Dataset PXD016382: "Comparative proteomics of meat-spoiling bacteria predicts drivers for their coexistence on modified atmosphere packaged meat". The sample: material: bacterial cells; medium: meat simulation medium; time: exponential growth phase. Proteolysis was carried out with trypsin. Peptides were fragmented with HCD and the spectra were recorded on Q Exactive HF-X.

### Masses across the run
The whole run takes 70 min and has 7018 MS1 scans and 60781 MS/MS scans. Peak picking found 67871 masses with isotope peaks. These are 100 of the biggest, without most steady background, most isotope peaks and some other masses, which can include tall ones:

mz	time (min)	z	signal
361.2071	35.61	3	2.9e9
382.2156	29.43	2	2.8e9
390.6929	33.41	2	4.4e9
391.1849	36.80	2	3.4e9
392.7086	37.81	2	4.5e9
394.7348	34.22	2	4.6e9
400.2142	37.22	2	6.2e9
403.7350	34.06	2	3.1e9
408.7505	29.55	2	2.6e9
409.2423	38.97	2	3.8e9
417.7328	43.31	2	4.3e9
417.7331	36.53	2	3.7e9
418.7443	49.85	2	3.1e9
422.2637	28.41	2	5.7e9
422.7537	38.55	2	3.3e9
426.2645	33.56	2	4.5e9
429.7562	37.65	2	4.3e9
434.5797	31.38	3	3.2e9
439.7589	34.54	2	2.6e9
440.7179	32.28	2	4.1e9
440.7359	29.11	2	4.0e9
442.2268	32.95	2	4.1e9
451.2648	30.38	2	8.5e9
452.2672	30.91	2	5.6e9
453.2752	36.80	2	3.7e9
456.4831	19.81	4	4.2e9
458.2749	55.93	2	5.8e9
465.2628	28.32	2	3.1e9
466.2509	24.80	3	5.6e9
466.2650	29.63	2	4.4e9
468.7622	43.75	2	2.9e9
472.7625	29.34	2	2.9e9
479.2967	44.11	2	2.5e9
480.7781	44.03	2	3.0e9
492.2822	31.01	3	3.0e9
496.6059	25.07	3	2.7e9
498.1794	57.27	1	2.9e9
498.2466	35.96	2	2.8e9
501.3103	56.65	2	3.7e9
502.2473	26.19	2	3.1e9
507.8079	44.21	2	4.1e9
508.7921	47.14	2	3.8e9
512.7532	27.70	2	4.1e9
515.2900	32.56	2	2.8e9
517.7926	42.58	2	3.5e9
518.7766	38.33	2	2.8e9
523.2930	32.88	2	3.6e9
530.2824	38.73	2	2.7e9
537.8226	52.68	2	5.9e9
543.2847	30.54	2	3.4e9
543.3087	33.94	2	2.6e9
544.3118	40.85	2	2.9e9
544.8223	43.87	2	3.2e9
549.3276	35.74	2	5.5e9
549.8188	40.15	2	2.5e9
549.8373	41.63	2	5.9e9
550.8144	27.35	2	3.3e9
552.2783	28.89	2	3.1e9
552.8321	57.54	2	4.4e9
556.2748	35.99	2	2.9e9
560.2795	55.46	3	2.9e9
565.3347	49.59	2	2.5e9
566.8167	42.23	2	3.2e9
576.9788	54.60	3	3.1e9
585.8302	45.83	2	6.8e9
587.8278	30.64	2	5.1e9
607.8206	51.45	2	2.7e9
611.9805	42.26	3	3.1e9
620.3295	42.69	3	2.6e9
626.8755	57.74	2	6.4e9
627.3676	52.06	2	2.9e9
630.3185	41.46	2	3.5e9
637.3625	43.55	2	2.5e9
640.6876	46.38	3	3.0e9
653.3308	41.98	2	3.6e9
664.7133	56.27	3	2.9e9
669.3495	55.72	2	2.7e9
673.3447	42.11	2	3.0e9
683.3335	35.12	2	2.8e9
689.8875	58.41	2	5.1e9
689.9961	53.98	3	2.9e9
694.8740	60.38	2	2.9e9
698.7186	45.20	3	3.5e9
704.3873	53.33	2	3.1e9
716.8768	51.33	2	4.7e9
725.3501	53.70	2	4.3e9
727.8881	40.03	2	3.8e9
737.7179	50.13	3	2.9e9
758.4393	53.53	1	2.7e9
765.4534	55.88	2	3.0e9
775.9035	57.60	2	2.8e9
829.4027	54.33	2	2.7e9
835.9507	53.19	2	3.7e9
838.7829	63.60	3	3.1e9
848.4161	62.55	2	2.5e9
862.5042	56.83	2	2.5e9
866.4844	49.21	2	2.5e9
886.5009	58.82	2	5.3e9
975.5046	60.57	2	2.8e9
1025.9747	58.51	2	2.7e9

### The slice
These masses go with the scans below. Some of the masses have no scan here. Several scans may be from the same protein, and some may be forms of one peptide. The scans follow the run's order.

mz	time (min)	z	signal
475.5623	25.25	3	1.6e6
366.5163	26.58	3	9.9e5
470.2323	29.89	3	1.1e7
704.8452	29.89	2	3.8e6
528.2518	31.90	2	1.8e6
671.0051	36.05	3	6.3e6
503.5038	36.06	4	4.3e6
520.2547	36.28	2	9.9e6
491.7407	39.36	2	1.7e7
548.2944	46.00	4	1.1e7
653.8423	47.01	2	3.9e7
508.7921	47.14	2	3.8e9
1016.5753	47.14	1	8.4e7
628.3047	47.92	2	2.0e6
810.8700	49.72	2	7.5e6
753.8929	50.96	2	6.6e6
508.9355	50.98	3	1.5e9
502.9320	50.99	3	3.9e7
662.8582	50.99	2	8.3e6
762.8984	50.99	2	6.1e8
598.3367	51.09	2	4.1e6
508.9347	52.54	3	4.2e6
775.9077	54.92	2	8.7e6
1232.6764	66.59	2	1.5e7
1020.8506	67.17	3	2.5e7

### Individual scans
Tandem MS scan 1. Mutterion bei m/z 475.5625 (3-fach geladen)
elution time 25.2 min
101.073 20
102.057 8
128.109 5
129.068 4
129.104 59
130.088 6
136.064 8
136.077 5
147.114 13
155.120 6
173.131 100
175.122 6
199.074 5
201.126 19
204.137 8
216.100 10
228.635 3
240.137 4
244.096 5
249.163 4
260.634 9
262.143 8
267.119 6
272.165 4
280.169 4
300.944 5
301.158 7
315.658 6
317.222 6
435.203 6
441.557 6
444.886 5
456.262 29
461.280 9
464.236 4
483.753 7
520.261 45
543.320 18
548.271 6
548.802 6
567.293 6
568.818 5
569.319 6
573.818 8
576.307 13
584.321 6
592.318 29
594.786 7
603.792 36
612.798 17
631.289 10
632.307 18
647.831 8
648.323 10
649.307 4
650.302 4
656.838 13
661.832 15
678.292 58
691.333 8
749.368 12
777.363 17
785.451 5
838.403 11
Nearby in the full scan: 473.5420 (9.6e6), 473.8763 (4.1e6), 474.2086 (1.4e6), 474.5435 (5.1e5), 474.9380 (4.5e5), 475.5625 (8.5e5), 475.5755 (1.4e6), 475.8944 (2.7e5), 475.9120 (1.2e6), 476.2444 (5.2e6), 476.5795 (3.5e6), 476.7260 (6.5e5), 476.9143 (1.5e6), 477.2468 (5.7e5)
First choice: RYDEGGVQPM[Oxidation]TR (prob. 90%)
Protein: Pseudouridine synthase (KII88_01245, A0AB35FX89)
Fragment assignments:
imm. Q	101.073
imm. E	102.057
imm. Y	136.077
y1	175.122
y4-64^2	228.635
internal-EGG	244.096
y4^2	260.634
y5-18^2	315.658
b3	435.203
y4-64	456.262
y4	520.261
y5-64	584.321
y5-17	631.289
y5	648.323
a6	650.302
b6	678.292
a7	749.368
b7	777.363

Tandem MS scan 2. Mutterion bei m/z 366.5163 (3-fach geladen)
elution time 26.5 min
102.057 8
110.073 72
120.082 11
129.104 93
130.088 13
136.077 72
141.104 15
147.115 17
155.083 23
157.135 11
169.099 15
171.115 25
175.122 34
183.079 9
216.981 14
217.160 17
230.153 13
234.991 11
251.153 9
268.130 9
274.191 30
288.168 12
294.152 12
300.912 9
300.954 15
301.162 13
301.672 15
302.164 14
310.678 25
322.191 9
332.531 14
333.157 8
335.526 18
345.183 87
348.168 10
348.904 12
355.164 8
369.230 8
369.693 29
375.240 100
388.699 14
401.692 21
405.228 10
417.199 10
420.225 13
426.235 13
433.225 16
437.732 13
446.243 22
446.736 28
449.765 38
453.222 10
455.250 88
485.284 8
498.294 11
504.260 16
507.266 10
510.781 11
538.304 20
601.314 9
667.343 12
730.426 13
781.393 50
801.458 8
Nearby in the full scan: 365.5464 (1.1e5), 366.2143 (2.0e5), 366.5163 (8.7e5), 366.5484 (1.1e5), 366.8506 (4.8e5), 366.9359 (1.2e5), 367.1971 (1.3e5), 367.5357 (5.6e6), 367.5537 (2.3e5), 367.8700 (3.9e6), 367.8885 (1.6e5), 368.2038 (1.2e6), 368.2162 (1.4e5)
First choice: [Gln->pyro-Glu]-QALHAYHM[Oxidation]K (prob. 99%)
Protein: Pseudouridine synthase (KII88_01245, A0AB35FX89)
Fragment assignments:
imm. H	110.073
y1-18	129.104
y1-17	130.088
imm. Y	136.077
y1	147.115
a2	155.083
b2	183.079
y2-64	230.153
y6^3	268.130
y2	294.152
y5-64^2	301.162
y5^2	333.157
precursor-64^3	345.183
y6-64^2	369.693
y6^2	401.692
a4	405.228
b4	433.225
b5	504.260
y5-64	601.314

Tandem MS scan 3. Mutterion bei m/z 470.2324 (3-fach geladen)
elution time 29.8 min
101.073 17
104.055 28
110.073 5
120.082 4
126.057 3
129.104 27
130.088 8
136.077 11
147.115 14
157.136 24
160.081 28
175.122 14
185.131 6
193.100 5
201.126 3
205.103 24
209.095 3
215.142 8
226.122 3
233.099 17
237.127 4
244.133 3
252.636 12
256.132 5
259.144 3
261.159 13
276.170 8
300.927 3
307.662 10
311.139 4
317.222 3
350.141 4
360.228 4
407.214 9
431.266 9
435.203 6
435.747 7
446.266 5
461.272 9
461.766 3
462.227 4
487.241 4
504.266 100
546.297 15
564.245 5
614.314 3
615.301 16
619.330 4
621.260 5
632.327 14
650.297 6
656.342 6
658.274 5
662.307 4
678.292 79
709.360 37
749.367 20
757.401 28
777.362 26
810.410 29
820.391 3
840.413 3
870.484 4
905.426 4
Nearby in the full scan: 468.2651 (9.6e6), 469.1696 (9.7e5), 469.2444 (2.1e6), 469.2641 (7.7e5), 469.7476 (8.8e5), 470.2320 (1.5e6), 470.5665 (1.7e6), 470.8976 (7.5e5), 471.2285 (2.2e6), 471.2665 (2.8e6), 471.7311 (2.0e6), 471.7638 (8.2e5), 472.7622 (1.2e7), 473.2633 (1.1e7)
Against scan 1, this peptide measures about 15.99 Da lighter. The peaks in common include that scan's b3, b6, b7 and y1. Shifted by that mass, divided by the ion's charge: that scan's y4 to 504.266, y4^2 to 252.636, y5 to 632.327.
First choice: RYDEGGVQPMTR (prob. 99%)
Protein: Pseudouridine synthase (KII88_01245, A0AB35FX89)
Fragment assignments:
imm. Q	101.073
imm. M	104.055
imm. Y	136.077
y1	175.122
internal-QP	226.122
y4^2	252.636
y2-17	259.144
y2	276.170
y5-18^2	307.662
b5^2	311.139
y3	407.214
b3	435.203
y4-17	487.241
y4	504.266
b4	564.245
y5-18	614.314
y5-17	615.301
y5	632.327
a6	650.297
b6	678.292
a7	749.367
b7	777.362
b8	905.426
Another precursor seems to contribute: MTYDAVNK, charge 2, m/z 471.23; its peaks: y1 147.115, b2 233.099, y2 261.159, y3 360.228, y4 431.266, y5 546.297, y6 709.360, y7 810.410

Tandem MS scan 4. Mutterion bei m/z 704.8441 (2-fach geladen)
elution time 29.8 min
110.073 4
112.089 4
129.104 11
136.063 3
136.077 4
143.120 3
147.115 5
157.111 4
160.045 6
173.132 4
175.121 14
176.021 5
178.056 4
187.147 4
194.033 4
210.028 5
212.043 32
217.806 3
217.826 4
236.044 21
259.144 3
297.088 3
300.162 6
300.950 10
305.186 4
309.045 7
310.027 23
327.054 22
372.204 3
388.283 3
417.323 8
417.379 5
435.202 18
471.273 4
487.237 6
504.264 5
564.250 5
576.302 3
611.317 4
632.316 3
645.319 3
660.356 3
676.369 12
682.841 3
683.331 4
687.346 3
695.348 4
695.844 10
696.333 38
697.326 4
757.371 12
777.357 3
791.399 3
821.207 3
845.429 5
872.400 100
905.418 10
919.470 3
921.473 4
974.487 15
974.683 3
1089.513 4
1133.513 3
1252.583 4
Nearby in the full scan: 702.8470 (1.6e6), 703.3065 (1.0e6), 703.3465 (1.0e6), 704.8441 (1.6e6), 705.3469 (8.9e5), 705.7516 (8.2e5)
The same neutral mass as scan 3, at another charge and at about the same time. The peaks in common include scan 3's b3, b4, b7, b8, y1, y4 and y5.
First choice: RYDEGGVQPMTR (prob. 99%)
Protein: Pseudouridine synthase (KII88_01245, A0AB35FX89)
Fragment assignments:
imm. R-17	112.089
imm. Y	136.077
y1-18	157.111
y1	175.121
y2-17	259.144
b3	435.202
y4-17	487.237
y4	504.264
b4	564.250
y5	632.316
precursor-18^2	695.844
precursor-17^2	696.333
b7	777.357
y8	845.429
b8	905.418
y9	974.487
y10	1089.513
b10	1133.513
y11	1252.583

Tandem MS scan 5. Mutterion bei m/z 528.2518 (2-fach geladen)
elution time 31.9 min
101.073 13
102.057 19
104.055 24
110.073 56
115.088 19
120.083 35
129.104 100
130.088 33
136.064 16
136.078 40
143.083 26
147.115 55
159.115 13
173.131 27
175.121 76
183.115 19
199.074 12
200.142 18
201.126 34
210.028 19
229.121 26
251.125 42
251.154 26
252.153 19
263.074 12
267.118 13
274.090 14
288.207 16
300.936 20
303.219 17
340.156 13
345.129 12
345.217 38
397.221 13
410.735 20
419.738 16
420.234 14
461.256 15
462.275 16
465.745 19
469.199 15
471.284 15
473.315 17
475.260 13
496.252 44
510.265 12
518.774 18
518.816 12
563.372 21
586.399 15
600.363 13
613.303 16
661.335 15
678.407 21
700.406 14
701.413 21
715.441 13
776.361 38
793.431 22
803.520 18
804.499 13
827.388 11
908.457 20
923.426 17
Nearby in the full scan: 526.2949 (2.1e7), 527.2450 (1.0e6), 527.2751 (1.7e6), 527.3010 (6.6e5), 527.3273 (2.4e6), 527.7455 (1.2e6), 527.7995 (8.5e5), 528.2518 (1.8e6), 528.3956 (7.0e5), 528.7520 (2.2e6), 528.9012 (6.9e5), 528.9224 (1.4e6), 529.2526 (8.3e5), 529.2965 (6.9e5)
First choice: M[Oxidation]DDDFIKR (prob. 99%)
Protein: Pseudouridine synthase (KII88_01245, A0AB35FX89)
Fragment assignments:
imm. M	104.055
imm. F	120.083
y1	175.121
b2-64	199.074
b2	263.074
y2	303.219
y6^2	397.221
precursor-64^2	496.252
y4	563.372
y5	678.407
y6	793.431
y7	908.457

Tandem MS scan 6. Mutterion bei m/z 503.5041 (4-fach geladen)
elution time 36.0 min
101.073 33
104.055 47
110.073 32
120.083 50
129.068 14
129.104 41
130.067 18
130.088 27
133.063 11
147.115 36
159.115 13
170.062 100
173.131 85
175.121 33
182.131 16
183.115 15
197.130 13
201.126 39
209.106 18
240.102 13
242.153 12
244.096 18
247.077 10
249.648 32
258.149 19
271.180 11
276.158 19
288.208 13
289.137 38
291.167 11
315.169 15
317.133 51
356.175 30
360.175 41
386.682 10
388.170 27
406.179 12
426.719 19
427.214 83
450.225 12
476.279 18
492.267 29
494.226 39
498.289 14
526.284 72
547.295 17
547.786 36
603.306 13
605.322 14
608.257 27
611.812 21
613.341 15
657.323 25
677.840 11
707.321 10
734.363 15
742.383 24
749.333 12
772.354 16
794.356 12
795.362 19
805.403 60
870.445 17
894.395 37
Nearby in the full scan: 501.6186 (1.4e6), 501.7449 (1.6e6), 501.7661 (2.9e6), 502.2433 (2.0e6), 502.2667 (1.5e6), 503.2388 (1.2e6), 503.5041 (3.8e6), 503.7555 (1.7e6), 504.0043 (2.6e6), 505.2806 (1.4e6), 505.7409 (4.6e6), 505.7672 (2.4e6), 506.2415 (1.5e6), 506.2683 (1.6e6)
First choice: FAHAVMDQQLQEHTVEK (prob. 99%)
Protein: Pseudouridine synthase (KII88_01245, A0AB35FX89)
Fragment assignments:
imm. Q	101.073
imm. M	104.055
imm. H	110.073
imm. F	120.083
y1-18	129.104
y2-17^2	130.067
y1-17	130.088
y1	147.115
internal-TV-28	173.131
internal-TV-18	183.115
internal-TV	201.126
internal-AH	209.106
internal-QL	242.153
internal-DQ	244.096
internal-MD	247.077
y2-18	258.149
y2	276.158
b3	356.175
b7^2	386.682
y7-18^2	426.719
b4	427.214
y4	476.279
y8^2	492.267
a5	498.289
b5	526.284
y9-18^2	547.295
y9-17^2	547.786
y10-17^2	611.812
y5	613.341
b6	657.323
y11^2	677.840
y12-18^2	734.363
y6	742.383
b7	772.354
y7	870.445

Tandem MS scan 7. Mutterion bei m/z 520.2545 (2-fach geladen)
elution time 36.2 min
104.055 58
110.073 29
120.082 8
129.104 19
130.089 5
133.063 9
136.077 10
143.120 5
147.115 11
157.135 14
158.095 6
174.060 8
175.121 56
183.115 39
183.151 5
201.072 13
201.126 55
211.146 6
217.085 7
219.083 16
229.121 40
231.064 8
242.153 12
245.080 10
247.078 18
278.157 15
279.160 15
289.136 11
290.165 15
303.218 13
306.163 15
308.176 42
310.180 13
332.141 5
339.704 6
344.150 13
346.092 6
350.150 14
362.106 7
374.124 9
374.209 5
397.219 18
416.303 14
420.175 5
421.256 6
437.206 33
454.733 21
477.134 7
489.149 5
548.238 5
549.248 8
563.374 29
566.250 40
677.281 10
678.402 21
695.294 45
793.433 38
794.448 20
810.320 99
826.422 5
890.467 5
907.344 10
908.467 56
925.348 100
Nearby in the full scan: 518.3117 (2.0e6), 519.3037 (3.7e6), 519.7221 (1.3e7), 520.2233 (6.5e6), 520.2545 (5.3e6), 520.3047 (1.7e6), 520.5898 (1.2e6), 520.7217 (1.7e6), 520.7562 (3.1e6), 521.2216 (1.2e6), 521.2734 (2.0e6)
Relative to scan 5, this peptide measures about 15.99 Da lighter. The peaks in common include scan 5's y1, y2, y4, y5, y6, y6^2 and y7. Shifted by that mass: scan 5's b2 to 247.078.
First choice: MDDDFIKR (prob. 99%)
Protein: Pseudouridine synthase (KII88_01245, A0AB35FX89)
Fragment assignments:
imm. M	104.055
imm. F	120.082
y1-17	158.095
y1	175.121
a2	219.083
b2	247.078
y2	303.218
y5^2	339.704
internal-DDD	346.092
b3	362.106
y6^2	397.219
y3	416.303
y7^2	454.733
b4	477.134
y4	563.374
y5	678.402
y6	793.433
y7	908.467

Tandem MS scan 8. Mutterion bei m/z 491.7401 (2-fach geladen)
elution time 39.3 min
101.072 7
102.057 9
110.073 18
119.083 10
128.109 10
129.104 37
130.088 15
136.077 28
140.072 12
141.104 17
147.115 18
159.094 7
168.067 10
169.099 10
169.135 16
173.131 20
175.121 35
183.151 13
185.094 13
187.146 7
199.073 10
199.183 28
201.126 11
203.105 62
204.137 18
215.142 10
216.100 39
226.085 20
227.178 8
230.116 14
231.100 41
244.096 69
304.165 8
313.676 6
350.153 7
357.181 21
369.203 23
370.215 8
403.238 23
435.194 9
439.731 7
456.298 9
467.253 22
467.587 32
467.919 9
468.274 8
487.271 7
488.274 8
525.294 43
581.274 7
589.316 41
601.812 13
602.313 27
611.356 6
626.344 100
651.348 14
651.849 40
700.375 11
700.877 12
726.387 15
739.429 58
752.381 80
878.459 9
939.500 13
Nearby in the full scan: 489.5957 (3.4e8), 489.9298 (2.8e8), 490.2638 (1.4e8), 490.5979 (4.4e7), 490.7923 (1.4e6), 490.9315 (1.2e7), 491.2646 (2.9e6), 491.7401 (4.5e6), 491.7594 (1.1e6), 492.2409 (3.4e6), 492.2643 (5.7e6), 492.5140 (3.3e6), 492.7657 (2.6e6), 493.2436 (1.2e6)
First choice: TEYWVER (prob. 98%)
Protein: Pseudouridine synthase (KII88_01245, A0AB35FX89)
Fragment assignments:
imm. E	102.057
imm. Y	136.077
imm. W	159.094
y1	175.121
a2	203.105
b2	231.100
y2	304.165
y3	403.238
y4	589.316
y5	752.381

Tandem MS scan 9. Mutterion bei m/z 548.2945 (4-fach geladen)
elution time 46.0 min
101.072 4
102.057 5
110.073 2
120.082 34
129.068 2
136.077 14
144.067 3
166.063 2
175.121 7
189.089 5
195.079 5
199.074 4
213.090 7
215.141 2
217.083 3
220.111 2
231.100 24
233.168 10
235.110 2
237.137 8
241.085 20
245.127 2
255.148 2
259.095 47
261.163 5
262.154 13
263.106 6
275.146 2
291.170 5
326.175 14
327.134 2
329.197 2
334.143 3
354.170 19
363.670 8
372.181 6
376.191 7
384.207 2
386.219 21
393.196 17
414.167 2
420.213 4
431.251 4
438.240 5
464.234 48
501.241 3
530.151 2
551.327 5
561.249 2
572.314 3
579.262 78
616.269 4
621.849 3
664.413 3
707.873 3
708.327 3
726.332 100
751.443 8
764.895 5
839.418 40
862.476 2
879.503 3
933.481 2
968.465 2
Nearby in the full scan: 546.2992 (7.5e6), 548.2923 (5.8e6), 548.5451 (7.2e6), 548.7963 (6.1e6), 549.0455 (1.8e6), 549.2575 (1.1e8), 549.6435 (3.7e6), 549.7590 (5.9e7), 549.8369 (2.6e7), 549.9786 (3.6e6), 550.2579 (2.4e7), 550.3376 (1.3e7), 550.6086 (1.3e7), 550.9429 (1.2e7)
First choice: VHFQNLGHPLVGDNLYGGPR (prob. 50%); alternatively VHFQNIGHPLVGDNLYGGPR (prob. 50%)
I/L variants: identical fragment masses.
Protein: Pseudouridine synthase (KII88_01245, A0AB35FX89)
Fragment assignments for the first candidate:
imm. Q	101.072
imm. H	110.073
imm. F	120.082
imm. Y	136.077
y1	175.121
b2	237.137
y2-17	255.148
y5^2	275.146
y3	329.197
b3	384.207
y4	386.219
b10^2	572.314
b11^2	621.849
b13^2	707.873
b14^2	764.895
b8	933.481
Another precursor seems to contribute: EEIFDAMSR, charge 2, m/z 549.26; its peaks: b2 259.095, y2 262.154, b3 372.181, y3 393.196, y4 464.234, y5 579.262, y6 726.332, y7 839.418, y8 968.465

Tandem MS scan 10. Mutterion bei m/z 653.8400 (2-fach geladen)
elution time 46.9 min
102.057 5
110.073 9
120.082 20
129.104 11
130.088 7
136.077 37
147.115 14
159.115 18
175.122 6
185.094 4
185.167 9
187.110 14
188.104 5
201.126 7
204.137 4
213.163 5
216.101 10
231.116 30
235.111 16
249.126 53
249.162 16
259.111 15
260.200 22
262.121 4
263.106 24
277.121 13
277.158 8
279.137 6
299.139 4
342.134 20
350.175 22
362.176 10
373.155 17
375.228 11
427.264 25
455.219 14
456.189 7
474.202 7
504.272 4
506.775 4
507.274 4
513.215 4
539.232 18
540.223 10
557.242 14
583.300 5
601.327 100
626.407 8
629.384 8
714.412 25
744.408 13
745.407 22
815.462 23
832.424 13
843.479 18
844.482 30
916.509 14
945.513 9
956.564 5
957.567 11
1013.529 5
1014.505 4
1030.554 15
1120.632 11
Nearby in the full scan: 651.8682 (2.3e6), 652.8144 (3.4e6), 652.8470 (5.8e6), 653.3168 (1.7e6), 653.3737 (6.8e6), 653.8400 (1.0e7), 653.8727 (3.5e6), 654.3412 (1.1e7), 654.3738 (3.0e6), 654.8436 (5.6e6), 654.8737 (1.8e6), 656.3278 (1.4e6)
First choice: EFNTTLPEDLK (prob. 99%)
Protein: Pseudouridine synthase (KII88_01245, A0AB35FX89)
Fragment assignments:
a1	102.057
imm. F	120.082
y1-18	129.104
y1-17	130.088
y1	147.115
internal-NT-28	188.104
internal-NT	216.101
a2	249.126
b2-18	259.111
y2	260.200
internal-FN	262.121
b2	277.121
internal-PED	342.134
b3-18	373.155
y3	375.228
internal-LPED	455.219
b4-18	474.202
y4	504.272
y9-18^2	506.775
y9-18^2 M+1	507.274
y5	601.327
y6	714.412
y7	815.462
y8	916.509
y9-17	1013.529
y9	1030.554
Another precursor seems to contribute: SVYIVDAQGVVR, charge 2, m/z 653.37; its peaks: y1 175.122, b2 187.110, b3 350.175, y6 629.384, y7 744.408, y8 843.479, y9 956.564

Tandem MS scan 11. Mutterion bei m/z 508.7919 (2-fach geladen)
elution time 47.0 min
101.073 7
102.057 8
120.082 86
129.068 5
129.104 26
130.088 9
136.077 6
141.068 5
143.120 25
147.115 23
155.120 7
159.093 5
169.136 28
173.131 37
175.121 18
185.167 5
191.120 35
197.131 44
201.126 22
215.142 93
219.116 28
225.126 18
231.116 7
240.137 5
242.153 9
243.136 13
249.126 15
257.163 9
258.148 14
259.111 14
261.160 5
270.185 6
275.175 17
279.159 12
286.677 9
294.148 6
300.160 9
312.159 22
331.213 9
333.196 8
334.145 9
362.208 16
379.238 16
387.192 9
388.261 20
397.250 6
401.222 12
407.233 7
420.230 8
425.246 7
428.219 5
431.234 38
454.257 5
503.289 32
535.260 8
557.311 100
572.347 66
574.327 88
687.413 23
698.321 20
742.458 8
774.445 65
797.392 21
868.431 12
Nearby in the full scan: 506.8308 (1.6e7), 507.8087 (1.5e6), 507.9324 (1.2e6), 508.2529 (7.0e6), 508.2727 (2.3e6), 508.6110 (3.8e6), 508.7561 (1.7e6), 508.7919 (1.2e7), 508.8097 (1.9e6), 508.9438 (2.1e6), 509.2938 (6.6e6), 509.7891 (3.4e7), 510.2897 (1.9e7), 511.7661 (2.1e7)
First choice: ELSLADLQK (prob. 99%)
Protein: Large ribosomal subunit protein uL29 (rpmC, A0AB35FZN4)
Fragment assignments:
imm. Q	101.073
a1	102.057
y1-18	129.104
y1-17	130.088
y1	147.115
a2	215.142
b2-18	225.126
b2	243.136
y2-18	257.163
y2-17	258.148
y2	275.175
internal-LAD	300.160
b3-18	312.159
internal-SLAD	387.192
y3	388.261
b4-18	425.246
internal-ADLQ	428.219
y4	503.289
y5	574.327
y6	687.413
y7	774.445
Another precursor seems to contribute: FAVYDSWK, charge 2, m/z 508.25; its peaks: b2 219.116, y2 333.196, y3 420.230, y4 535.260, y5 698.321, y6 797.392, y7 868.431

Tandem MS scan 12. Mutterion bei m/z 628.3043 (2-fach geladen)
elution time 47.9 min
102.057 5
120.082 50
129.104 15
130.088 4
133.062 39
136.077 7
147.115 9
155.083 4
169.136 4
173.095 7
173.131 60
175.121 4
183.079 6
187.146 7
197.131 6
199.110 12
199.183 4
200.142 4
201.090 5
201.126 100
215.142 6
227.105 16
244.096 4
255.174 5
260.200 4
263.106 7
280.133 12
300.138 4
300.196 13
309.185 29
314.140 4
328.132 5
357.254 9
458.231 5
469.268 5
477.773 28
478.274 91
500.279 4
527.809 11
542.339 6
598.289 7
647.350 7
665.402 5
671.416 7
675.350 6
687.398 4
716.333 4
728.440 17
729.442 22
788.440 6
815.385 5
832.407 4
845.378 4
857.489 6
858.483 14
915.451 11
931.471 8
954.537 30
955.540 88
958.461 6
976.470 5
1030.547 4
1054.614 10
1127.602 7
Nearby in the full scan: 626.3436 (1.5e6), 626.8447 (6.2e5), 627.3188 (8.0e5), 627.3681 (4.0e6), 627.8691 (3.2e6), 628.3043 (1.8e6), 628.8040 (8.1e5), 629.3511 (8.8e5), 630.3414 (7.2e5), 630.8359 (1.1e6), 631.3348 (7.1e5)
First choice: no confident match

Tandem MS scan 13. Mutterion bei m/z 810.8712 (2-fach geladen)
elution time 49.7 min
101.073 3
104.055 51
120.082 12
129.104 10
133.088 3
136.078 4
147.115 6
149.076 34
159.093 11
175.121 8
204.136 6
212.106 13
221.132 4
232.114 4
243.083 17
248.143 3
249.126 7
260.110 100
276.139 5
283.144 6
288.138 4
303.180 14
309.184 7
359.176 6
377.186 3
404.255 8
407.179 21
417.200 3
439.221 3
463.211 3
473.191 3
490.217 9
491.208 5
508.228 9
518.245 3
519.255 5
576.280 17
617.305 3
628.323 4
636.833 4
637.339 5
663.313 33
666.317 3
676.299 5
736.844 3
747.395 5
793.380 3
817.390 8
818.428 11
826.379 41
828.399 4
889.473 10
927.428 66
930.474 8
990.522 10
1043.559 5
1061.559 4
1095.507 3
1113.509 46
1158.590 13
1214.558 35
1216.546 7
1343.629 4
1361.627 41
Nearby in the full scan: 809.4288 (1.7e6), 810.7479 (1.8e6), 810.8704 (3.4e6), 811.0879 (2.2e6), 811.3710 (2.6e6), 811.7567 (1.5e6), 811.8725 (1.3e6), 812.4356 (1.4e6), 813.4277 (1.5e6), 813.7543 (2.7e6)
First choice: MQFTWTYSGSEQR (prob. 99%)
Protein: Pseudouridine synthase (KII88_01245, A0AB35FX89)
Fragment assignments:
imm. Q	101.073
imm. M	104.055
imm. F	120.082
imm. Y	136.078
imm. W	159.093
y1	175.121
internal-FT-28	221.132
a2	232.114
b2-17	243.083
internal-QF-28	248.143
internal-FT	249.126
b2	260.110
internal-QF	276.139
internal-TW	288.138
y2	303.180
internal-QFT-18	359.176
internal-QFT	377.186
b3	407.179
b4-18	490.217
b4	508.228
y4	519.255
y5	576.280
y6	663.313
b5-18	676.299
y7	826.379
y8	927.428
y9-18	1095.507
y9	1113.509
y10	1214.558
y11-18	1343.629
y11	1361.627

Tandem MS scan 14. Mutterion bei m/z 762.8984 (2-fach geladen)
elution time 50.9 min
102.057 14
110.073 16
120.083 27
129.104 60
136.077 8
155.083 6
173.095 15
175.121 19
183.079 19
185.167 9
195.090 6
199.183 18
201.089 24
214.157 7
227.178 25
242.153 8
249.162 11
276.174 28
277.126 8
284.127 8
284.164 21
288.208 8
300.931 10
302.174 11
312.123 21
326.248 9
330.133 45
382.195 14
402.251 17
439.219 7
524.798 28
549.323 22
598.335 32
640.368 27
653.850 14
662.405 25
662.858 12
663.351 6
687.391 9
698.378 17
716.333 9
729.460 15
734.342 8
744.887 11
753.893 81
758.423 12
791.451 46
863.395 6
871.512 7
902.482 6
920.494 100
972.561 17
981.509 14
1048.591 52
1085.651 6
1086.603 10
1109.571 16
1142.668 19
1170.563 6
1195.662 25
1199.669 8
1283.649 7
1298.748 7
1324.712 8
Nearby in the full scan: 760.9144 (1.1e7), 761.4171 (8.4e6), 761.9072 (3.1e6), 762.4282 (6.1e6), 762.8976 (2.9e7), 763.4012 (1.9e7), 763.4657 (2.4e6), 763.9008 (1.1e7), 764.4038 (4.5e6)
First choice: EAEFKEELFNLR (prob. 99%)
Protein: Large ribosomal subunit protein uL29 (rpmC, A0AB35FZN4)
Fragment assignments:
a1	102.057
imm. F	120.083
a2	173.095
y1	175.121
b2-18	183.079
b2	201.089
internal-FK	276.174
y2	288.208
b3-18	312.123
b3	330.133
y3	402.251
y8^2	524.798
y4	549.323
y9^2	598.335
y10-18^2	653.850
y5	662.405
y10^2	662.858
y11^2	698.378
b6-18	716.333
b6	734.342
precursor-18^2	753.893
y6	791.451
b7	863.395
y7-18	902.482
y7	920.494
y8	1048.591
y9	1195.662
y10	1324.712
Another precursor seems to contribute: LMHGLTLAGVELNR, charge 2, m/z 762.43; its peaks: b3 382.195, b4 439.219, y6 687.391, y7 758.423, y8 871.512, y9 972.561, y10 1085.651, y11 1142.668

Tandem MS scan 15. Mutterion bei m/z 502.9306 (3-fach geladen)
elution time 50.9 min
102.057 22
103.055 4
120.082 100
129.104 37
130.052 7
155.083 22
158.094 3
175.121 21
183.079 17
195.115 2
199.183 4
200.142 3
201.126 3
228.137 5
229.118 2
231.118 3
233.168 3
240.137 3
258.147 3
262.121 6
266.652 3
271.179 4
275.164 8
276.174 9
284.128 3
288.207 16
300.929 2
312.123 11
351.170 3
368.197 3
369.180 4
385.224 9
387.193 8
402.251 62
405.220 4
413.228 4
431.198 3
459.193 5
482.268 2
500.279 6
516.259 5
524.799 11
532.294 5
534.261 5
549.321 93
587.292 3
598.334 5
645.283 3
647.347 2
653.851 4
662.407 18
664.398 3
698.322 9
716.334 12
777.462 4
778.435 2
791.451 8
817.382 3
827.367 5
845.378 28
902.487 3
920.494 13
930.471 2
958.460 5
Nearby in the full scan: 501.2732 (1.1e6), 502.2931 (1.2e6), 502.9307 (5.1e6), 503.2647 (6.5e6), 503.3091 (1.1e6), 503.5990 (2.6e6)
Relative to scan 14, this peptide measures about 18.01 Da lighter. The peaks in common include scan 14's y2, y3, y4, y5, y6, y7, y8^2 and y9^2. Moved by the same mass, divided by the ion's charge: that scan's b3 to 312.123, b6 to 716.334, b7 to 845.378, y10^2 to 653.851.
First choice: EAE[Dehydrated]FKEELFNLR (prob. 85%); alternatively something else (prob. 15%)
Protein: Large ribosomal subunit protein uL29 (rpmC, A0AB35FZN4)
Fragment assignments:
a1	102.057
imm. F	120.082
y1-17	158.094
y1	175.121
b2-18	183.079
internal-NL-28	200.142
internal-NL	228.137
internal-KE-18	240.137
internal-KE	258.147
internal-FN	262.121
y4-17^2	266.652
y2-17	271.179
y4^2	275.164
internal-FK	276.174
a3	284.128
y2	288.207
b3	312.123
internal-KEE-18	369.180
y3-17	385.224
internal-KEE	387.193
y3	402.251
internal-FKE	405.220
a4	431.198
b4	459.193
internal-KEEL	500.279
y8^2	524.799
y4-17	532.294
internal-FKEE	534.261
y4	549.321
b5	587.292
y9^2	598.334
y10^2	653.851
y5	662.407
b6-18	698.322
b6	716.334
y6	791.451
a7	817.382
b7-18	827.367
b7	845.378
y7-18	902.487
y7	920.494
a8	930.471
b8	958.460

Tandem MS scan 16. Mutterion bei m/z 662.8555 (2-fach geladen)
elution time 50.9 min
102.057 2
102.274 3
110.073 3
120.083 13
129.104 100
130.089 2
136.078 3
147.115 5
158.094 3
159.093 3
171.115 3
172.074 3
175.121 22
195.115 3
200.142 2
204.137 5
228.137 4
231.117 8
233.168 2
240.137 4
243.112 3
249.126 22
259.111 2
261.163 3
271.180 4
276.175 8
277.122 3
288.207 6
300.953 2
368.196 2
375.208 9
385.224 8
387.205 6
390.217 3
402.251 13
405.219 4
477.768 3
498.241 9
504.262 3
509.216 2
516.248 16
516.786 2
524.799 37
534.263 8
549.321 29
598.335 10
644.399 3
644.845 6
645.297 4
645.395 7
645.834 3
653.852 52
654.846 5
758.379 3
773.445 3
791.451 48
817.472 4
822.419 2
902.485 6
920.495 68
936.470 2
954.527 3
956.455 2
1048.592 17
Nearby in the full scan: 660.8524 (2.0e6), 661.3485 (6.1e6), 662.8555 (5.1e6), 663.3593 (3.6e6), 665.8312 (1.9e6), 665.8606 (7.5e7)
Relative to scan 14, this peptide measures about 200.09 Da lighter. The two peak together, so the shorter may have broken off the longer in the ion source. Recurring here: that scan's y2, y3, y4, y6, y7, y8, y8^2 and y9^2. Shifted by that mass: scan 14's b6 to 534.263 (b4 here).
First choice: EFKEELFNLR (prob. 99%)
Protein: Large ribosomal subunit protein uL29 (rpmC, A0AB35FZN4)
Fragment assignments:
a1	102.057
imm. F	120.083
y1-17	158.094
y1	175.121
internal-NL-28	200.142
internal-NL	228.137
internal-LF-28	233.168
a2	249.126
b2-18	259.111
internal-LF	261.163
y2-17	271.180
internal-FK	276.175
b2	277.122
y2	288.207
internal-LFN	375.208
y3-17	385.224
b3-18	387.205
y3	402.251
b3	405.219
b4-18	516.248
y8^2	524.799
b4	534.263
y4	549.321
y9^2	598.335
b5-18	645.297
precursor-18^2	653.852
b6-18	758.379
y6-18	773.445
y6	791.451
y7-18	902.485
y7	920.495
y8	1048.592

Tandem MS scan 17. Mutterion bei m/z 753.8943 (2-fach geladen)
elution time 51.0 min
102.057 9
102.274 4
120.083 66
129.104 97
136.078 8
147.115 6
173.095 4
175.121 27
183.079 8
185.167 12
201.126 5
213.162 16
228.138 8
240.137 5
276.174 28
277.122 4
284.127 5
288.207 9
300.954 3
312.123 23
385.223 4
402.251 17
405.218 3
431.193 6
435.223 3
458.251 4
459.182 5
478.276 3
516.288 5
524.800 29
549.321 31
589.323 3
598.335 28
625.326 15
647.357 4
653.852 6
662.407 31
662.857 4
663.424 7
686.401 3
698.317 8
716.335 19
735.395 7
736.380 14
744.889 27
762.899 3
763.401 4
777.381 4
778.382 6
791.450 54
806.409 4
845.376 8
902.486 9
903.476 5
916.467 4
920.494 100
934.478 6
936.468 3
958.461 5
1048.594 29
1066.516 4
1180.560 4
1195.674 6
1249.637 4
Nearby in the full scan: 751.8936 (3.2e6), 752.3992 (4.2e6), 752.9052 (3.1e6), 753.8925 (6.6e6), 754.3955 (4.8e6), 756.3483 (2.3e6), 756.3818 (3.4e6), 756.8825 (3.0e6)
First choice: EAE[Dehydrated]FKEELFNLR (prob. 50%); alternatively E[Dehydrated]AEFKEELFNLR (prob. 40%)
The fragments leave the site open.
Protein: Large ribosomal subunit protein uL29 (rpmC, A0AB35FZN4)
Fragment assignments for the first candidate:
a1	102.057
imm. F	120.083
a2	173.095
y1	175.121
b2-18	183.079
internal-NL	228.138
internal-FK	276.174
a3	284.127
y2	288.207
b3	312.123
y3-17	385.223
y3	402.251
internal-FKE	405.218
y8-17^2	516.288
y8^2	524.800
y4	549.321
y9-18^2	589.323
y9^2	598.335
y10^2	653.852
y5	662.407
b6-18	698.317
b6	716.335
precursor-18^2	744.889
y6	791.450
b7	845.376
y7-18	902.486
y7-17	903.476
y7	920.494
b8	958.461
y8	1048.594

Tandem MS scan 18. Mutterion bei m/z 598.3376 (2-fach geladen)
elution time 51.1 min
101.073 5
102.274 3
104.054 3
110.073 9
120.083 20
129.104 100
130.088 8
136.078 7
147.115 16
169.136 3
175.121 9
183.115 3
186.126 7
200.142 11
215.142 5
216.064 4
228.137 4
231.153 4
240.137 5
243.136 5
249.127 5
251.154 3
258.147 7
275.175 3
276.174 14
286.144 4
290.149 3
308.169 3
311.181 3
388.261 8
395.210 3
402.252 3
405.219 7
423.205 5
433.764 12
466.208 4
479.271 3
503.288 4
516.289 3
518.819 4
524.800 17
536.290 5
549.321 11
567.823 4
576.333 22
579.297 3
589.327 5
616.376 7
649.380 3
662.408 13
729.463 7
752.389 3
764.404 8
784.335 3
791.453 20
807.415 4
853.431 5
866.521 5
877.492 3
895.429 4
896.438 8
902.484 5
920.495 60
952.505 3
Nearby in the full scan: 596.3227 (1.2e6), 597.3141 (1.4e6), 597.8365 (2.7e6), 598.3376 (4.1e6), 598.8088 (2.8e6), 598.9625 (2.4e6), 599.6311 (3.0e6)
Relative to scan 16, the neutral mass is about 129.04 Da lighter. The peaks in common include that scan's y1, y3, y4, y6, y7 and y8^2. Shifted by that mass: that scan's b4 to 405.219 (b3 here).
First choice: FKEELFNLR (prob. 99%)
Protein: Large ribosomal subunit protein uL29 (rpmC, A0AB35FZN4)
Fragment assignments:
imm. F	120.083
y1	175.121
b2	276.174
y3	402.252
b3	405.219
y8-17^2	516.289
y8^2	524.800
y4	549.321
precursor-18^2	589.327
y5	662.408
y6	791.453
y7-18	902.484
y7	920.495

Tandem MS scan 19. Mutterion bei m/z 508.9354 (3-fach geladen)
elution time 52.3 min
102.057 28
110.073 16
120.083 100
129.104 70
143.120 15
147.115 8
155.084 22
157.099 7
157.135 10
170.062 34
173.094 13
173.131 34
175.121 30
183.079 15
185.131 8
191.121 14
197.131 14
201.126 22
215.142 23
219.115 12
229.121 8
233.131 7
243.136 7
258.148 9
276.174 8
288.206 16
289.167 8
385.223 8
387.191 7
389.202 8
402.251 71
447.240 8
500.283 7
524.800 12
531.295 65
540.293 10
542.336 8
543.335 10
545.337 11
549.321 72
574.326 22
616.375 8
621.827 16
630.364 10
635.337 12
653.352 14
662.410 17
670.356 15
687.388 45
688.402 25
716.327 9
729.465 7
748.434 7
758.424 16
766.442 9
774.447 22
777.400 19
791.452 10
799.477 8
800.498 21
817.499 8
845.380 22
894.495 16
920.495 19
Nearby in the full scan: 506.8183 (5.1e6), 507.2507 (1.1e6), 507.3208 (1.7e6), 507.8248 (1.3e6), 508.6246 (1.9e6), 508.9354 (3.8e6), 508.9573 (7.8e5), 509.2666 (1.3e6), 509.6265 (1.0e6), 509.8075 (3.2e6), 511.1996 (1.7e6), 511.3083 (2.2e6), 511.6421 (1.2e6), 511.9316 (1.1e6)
Same neutral mass as scan 14, at another charge. The peaks in common include scan 14's y1, y2, y3, y4, y5, y6, y7 and y8^2.
First choice: EAEFKEELFNLR (prob. 99%)
Protein: Large ribosomal subunit protein uL29 (rpmC, A0AB35FZN4)
Fragment assignments:
a1	102.057
imm. F	120.083
a2	173.094
y1	175.121
b2-18	183.079
y2	288.206
y3-17	385.223
internal-KEE	387.191
y3	402.251
y8^2	524.800
y4	549.321
y5	662.410
y6	791.452
b7-18	845.380
y7	920.495

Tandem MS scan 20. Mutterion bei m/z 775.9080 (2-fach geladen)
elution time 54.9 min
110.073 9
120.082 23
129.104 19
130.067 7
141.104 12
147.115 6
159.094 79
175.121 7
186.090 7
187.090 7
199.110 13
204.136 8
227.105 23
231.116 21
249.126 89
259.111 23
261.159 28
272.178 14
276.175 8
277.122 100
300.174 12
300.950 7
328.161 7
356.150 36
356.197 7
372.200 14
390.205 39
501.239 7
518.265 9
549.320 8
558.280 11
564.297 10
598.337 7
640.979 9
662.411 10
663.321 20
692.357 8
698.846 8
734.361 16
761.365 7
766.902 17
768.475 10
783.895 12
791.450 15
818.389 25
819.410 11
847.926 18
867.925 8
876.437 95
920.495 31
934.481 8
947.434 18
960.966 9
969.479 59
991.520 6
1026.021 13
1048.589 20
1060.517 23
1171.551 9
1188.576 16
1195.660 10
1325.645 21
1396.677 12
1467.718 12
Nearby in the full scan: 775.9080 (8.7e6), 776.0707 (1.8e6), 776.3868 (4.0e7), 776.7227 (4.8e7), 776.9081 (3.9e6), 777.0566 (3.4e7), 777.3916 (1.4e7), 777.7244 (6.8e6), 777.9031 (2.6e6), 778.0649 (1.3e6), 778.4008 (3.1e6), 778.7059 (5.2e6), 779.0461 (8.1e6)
Relative to scan 19, the neutral mass is about 26.02 Da heavier. Recurring here: scan 19's y1, y4, y5, y6 and y7.
First choice: [Delta:H(2)C(2)]-EAEFKEELFNLR (prob. 85%); alternatively something else (prob. 15%)
Protein: Large ribosomal subunit protein uL29 (rpmC, A0AB35FZN4)
Fragment assignments:
imm. F	120.082
y1	175.121
a2	199.110
b2	227.105
b3	356.150
y4	549.320
y9^2	598.337
y5	662.411
precursor-18^2	766.902
y6	791.450
y7	920.495
y8	1048.589
y9	1195.660

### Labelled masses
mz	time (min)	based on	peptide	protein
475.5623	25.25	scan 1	RYDEGGVQPM[Oxidation]TR	Pseudouridine synthase (A0AB35FX89)
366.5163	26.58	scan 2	[Gln->pyro-Glu]-QALHAYHM[Oxidation]K	Pseudouridine synthase (A0AB35FX89)
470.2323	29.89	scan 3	RYDEGGVQPMTR	Pseudouridine synthase (A0AB35FX89)
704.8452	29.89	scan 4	RYDEGGVQPMTR	Pseudouridine synthase (A0AB35FX89)
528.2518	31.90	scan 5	M[Oxidation]DDDFIKR	Pseudouridine synthase (A0AB35FX89)
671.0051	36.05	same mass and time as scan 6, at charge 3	FAHAVMDQQLQEHTVEK	Pseudouridine synthase (A0AB35FX89)
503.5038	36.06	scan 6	FAHAVMDQQLQEHTVEK	Pseudouridine synthase (A0AB35FX89)
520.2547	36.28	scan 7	MDDDFIKR	Pseudouridine synthase (A0AB35FX89)
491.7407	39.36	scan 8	TEYWVER	Pseudouridine synthase (A0AB35FX89)
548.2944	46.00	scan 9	VHFQNLGHPLVGDNLYGGPR (I or L uncertain)	Pseudouridine synthase (A0AB35FX89)
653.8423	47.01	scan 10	EFNTTLPEDLK	Pseudouridine synthase (A0AB35FX89)
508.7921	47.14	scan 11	ELSLADLQK	rpmC
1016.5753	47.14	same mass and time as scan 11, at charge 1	ELSLADLQK	rpmC
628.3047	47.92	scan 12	unknown	-
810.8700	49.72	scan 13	MQFTWTYSGSEQR	Pseudouridine synthase (A0AB35FX89)
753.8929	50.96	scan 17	EAE[Dehydrated]FKEELFNLR (site uncertain)	rpmC
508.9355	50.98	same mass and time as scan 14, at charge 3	EAEFKEELFNLR	rpmC
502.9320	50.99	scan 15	EAE[Dehydrated]FKEELFNLR	rpmC
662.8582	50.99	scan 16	EFKEELFNLR	rpmC
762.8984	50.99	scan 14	EAEFKEELFNLR	rpmC
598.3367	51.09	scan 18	FKEELFNLR	rpmC
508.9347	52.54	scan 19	EAEFKEELFNLR	rpmC
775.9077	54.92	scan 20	[Delta:H(2)C(2)]-EAEFKEELFNLR	rpmC
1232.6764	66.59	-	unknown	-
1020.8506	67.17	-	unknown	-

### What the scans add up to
- Scans 1, 2, 3, 4, 5, 6, 7, 8, 9, 10 and 13: 8 peptides of Pseudouridine synthase (KII88_01245, A0AB35FX89). These scans cover residues 1-13, 148-164, 188-195, 206-224, 239-258, 265-273 and 284-294 of its 300 residues.
- Scans 11, 14, 15, 16, 17, 18, 19 and 20: 4 peptides of Large ribosomal subunit protein uL29 (rpmC, A0AB35FZN4). These scans cover residues 9-17 and 19-30 of its 68 residues.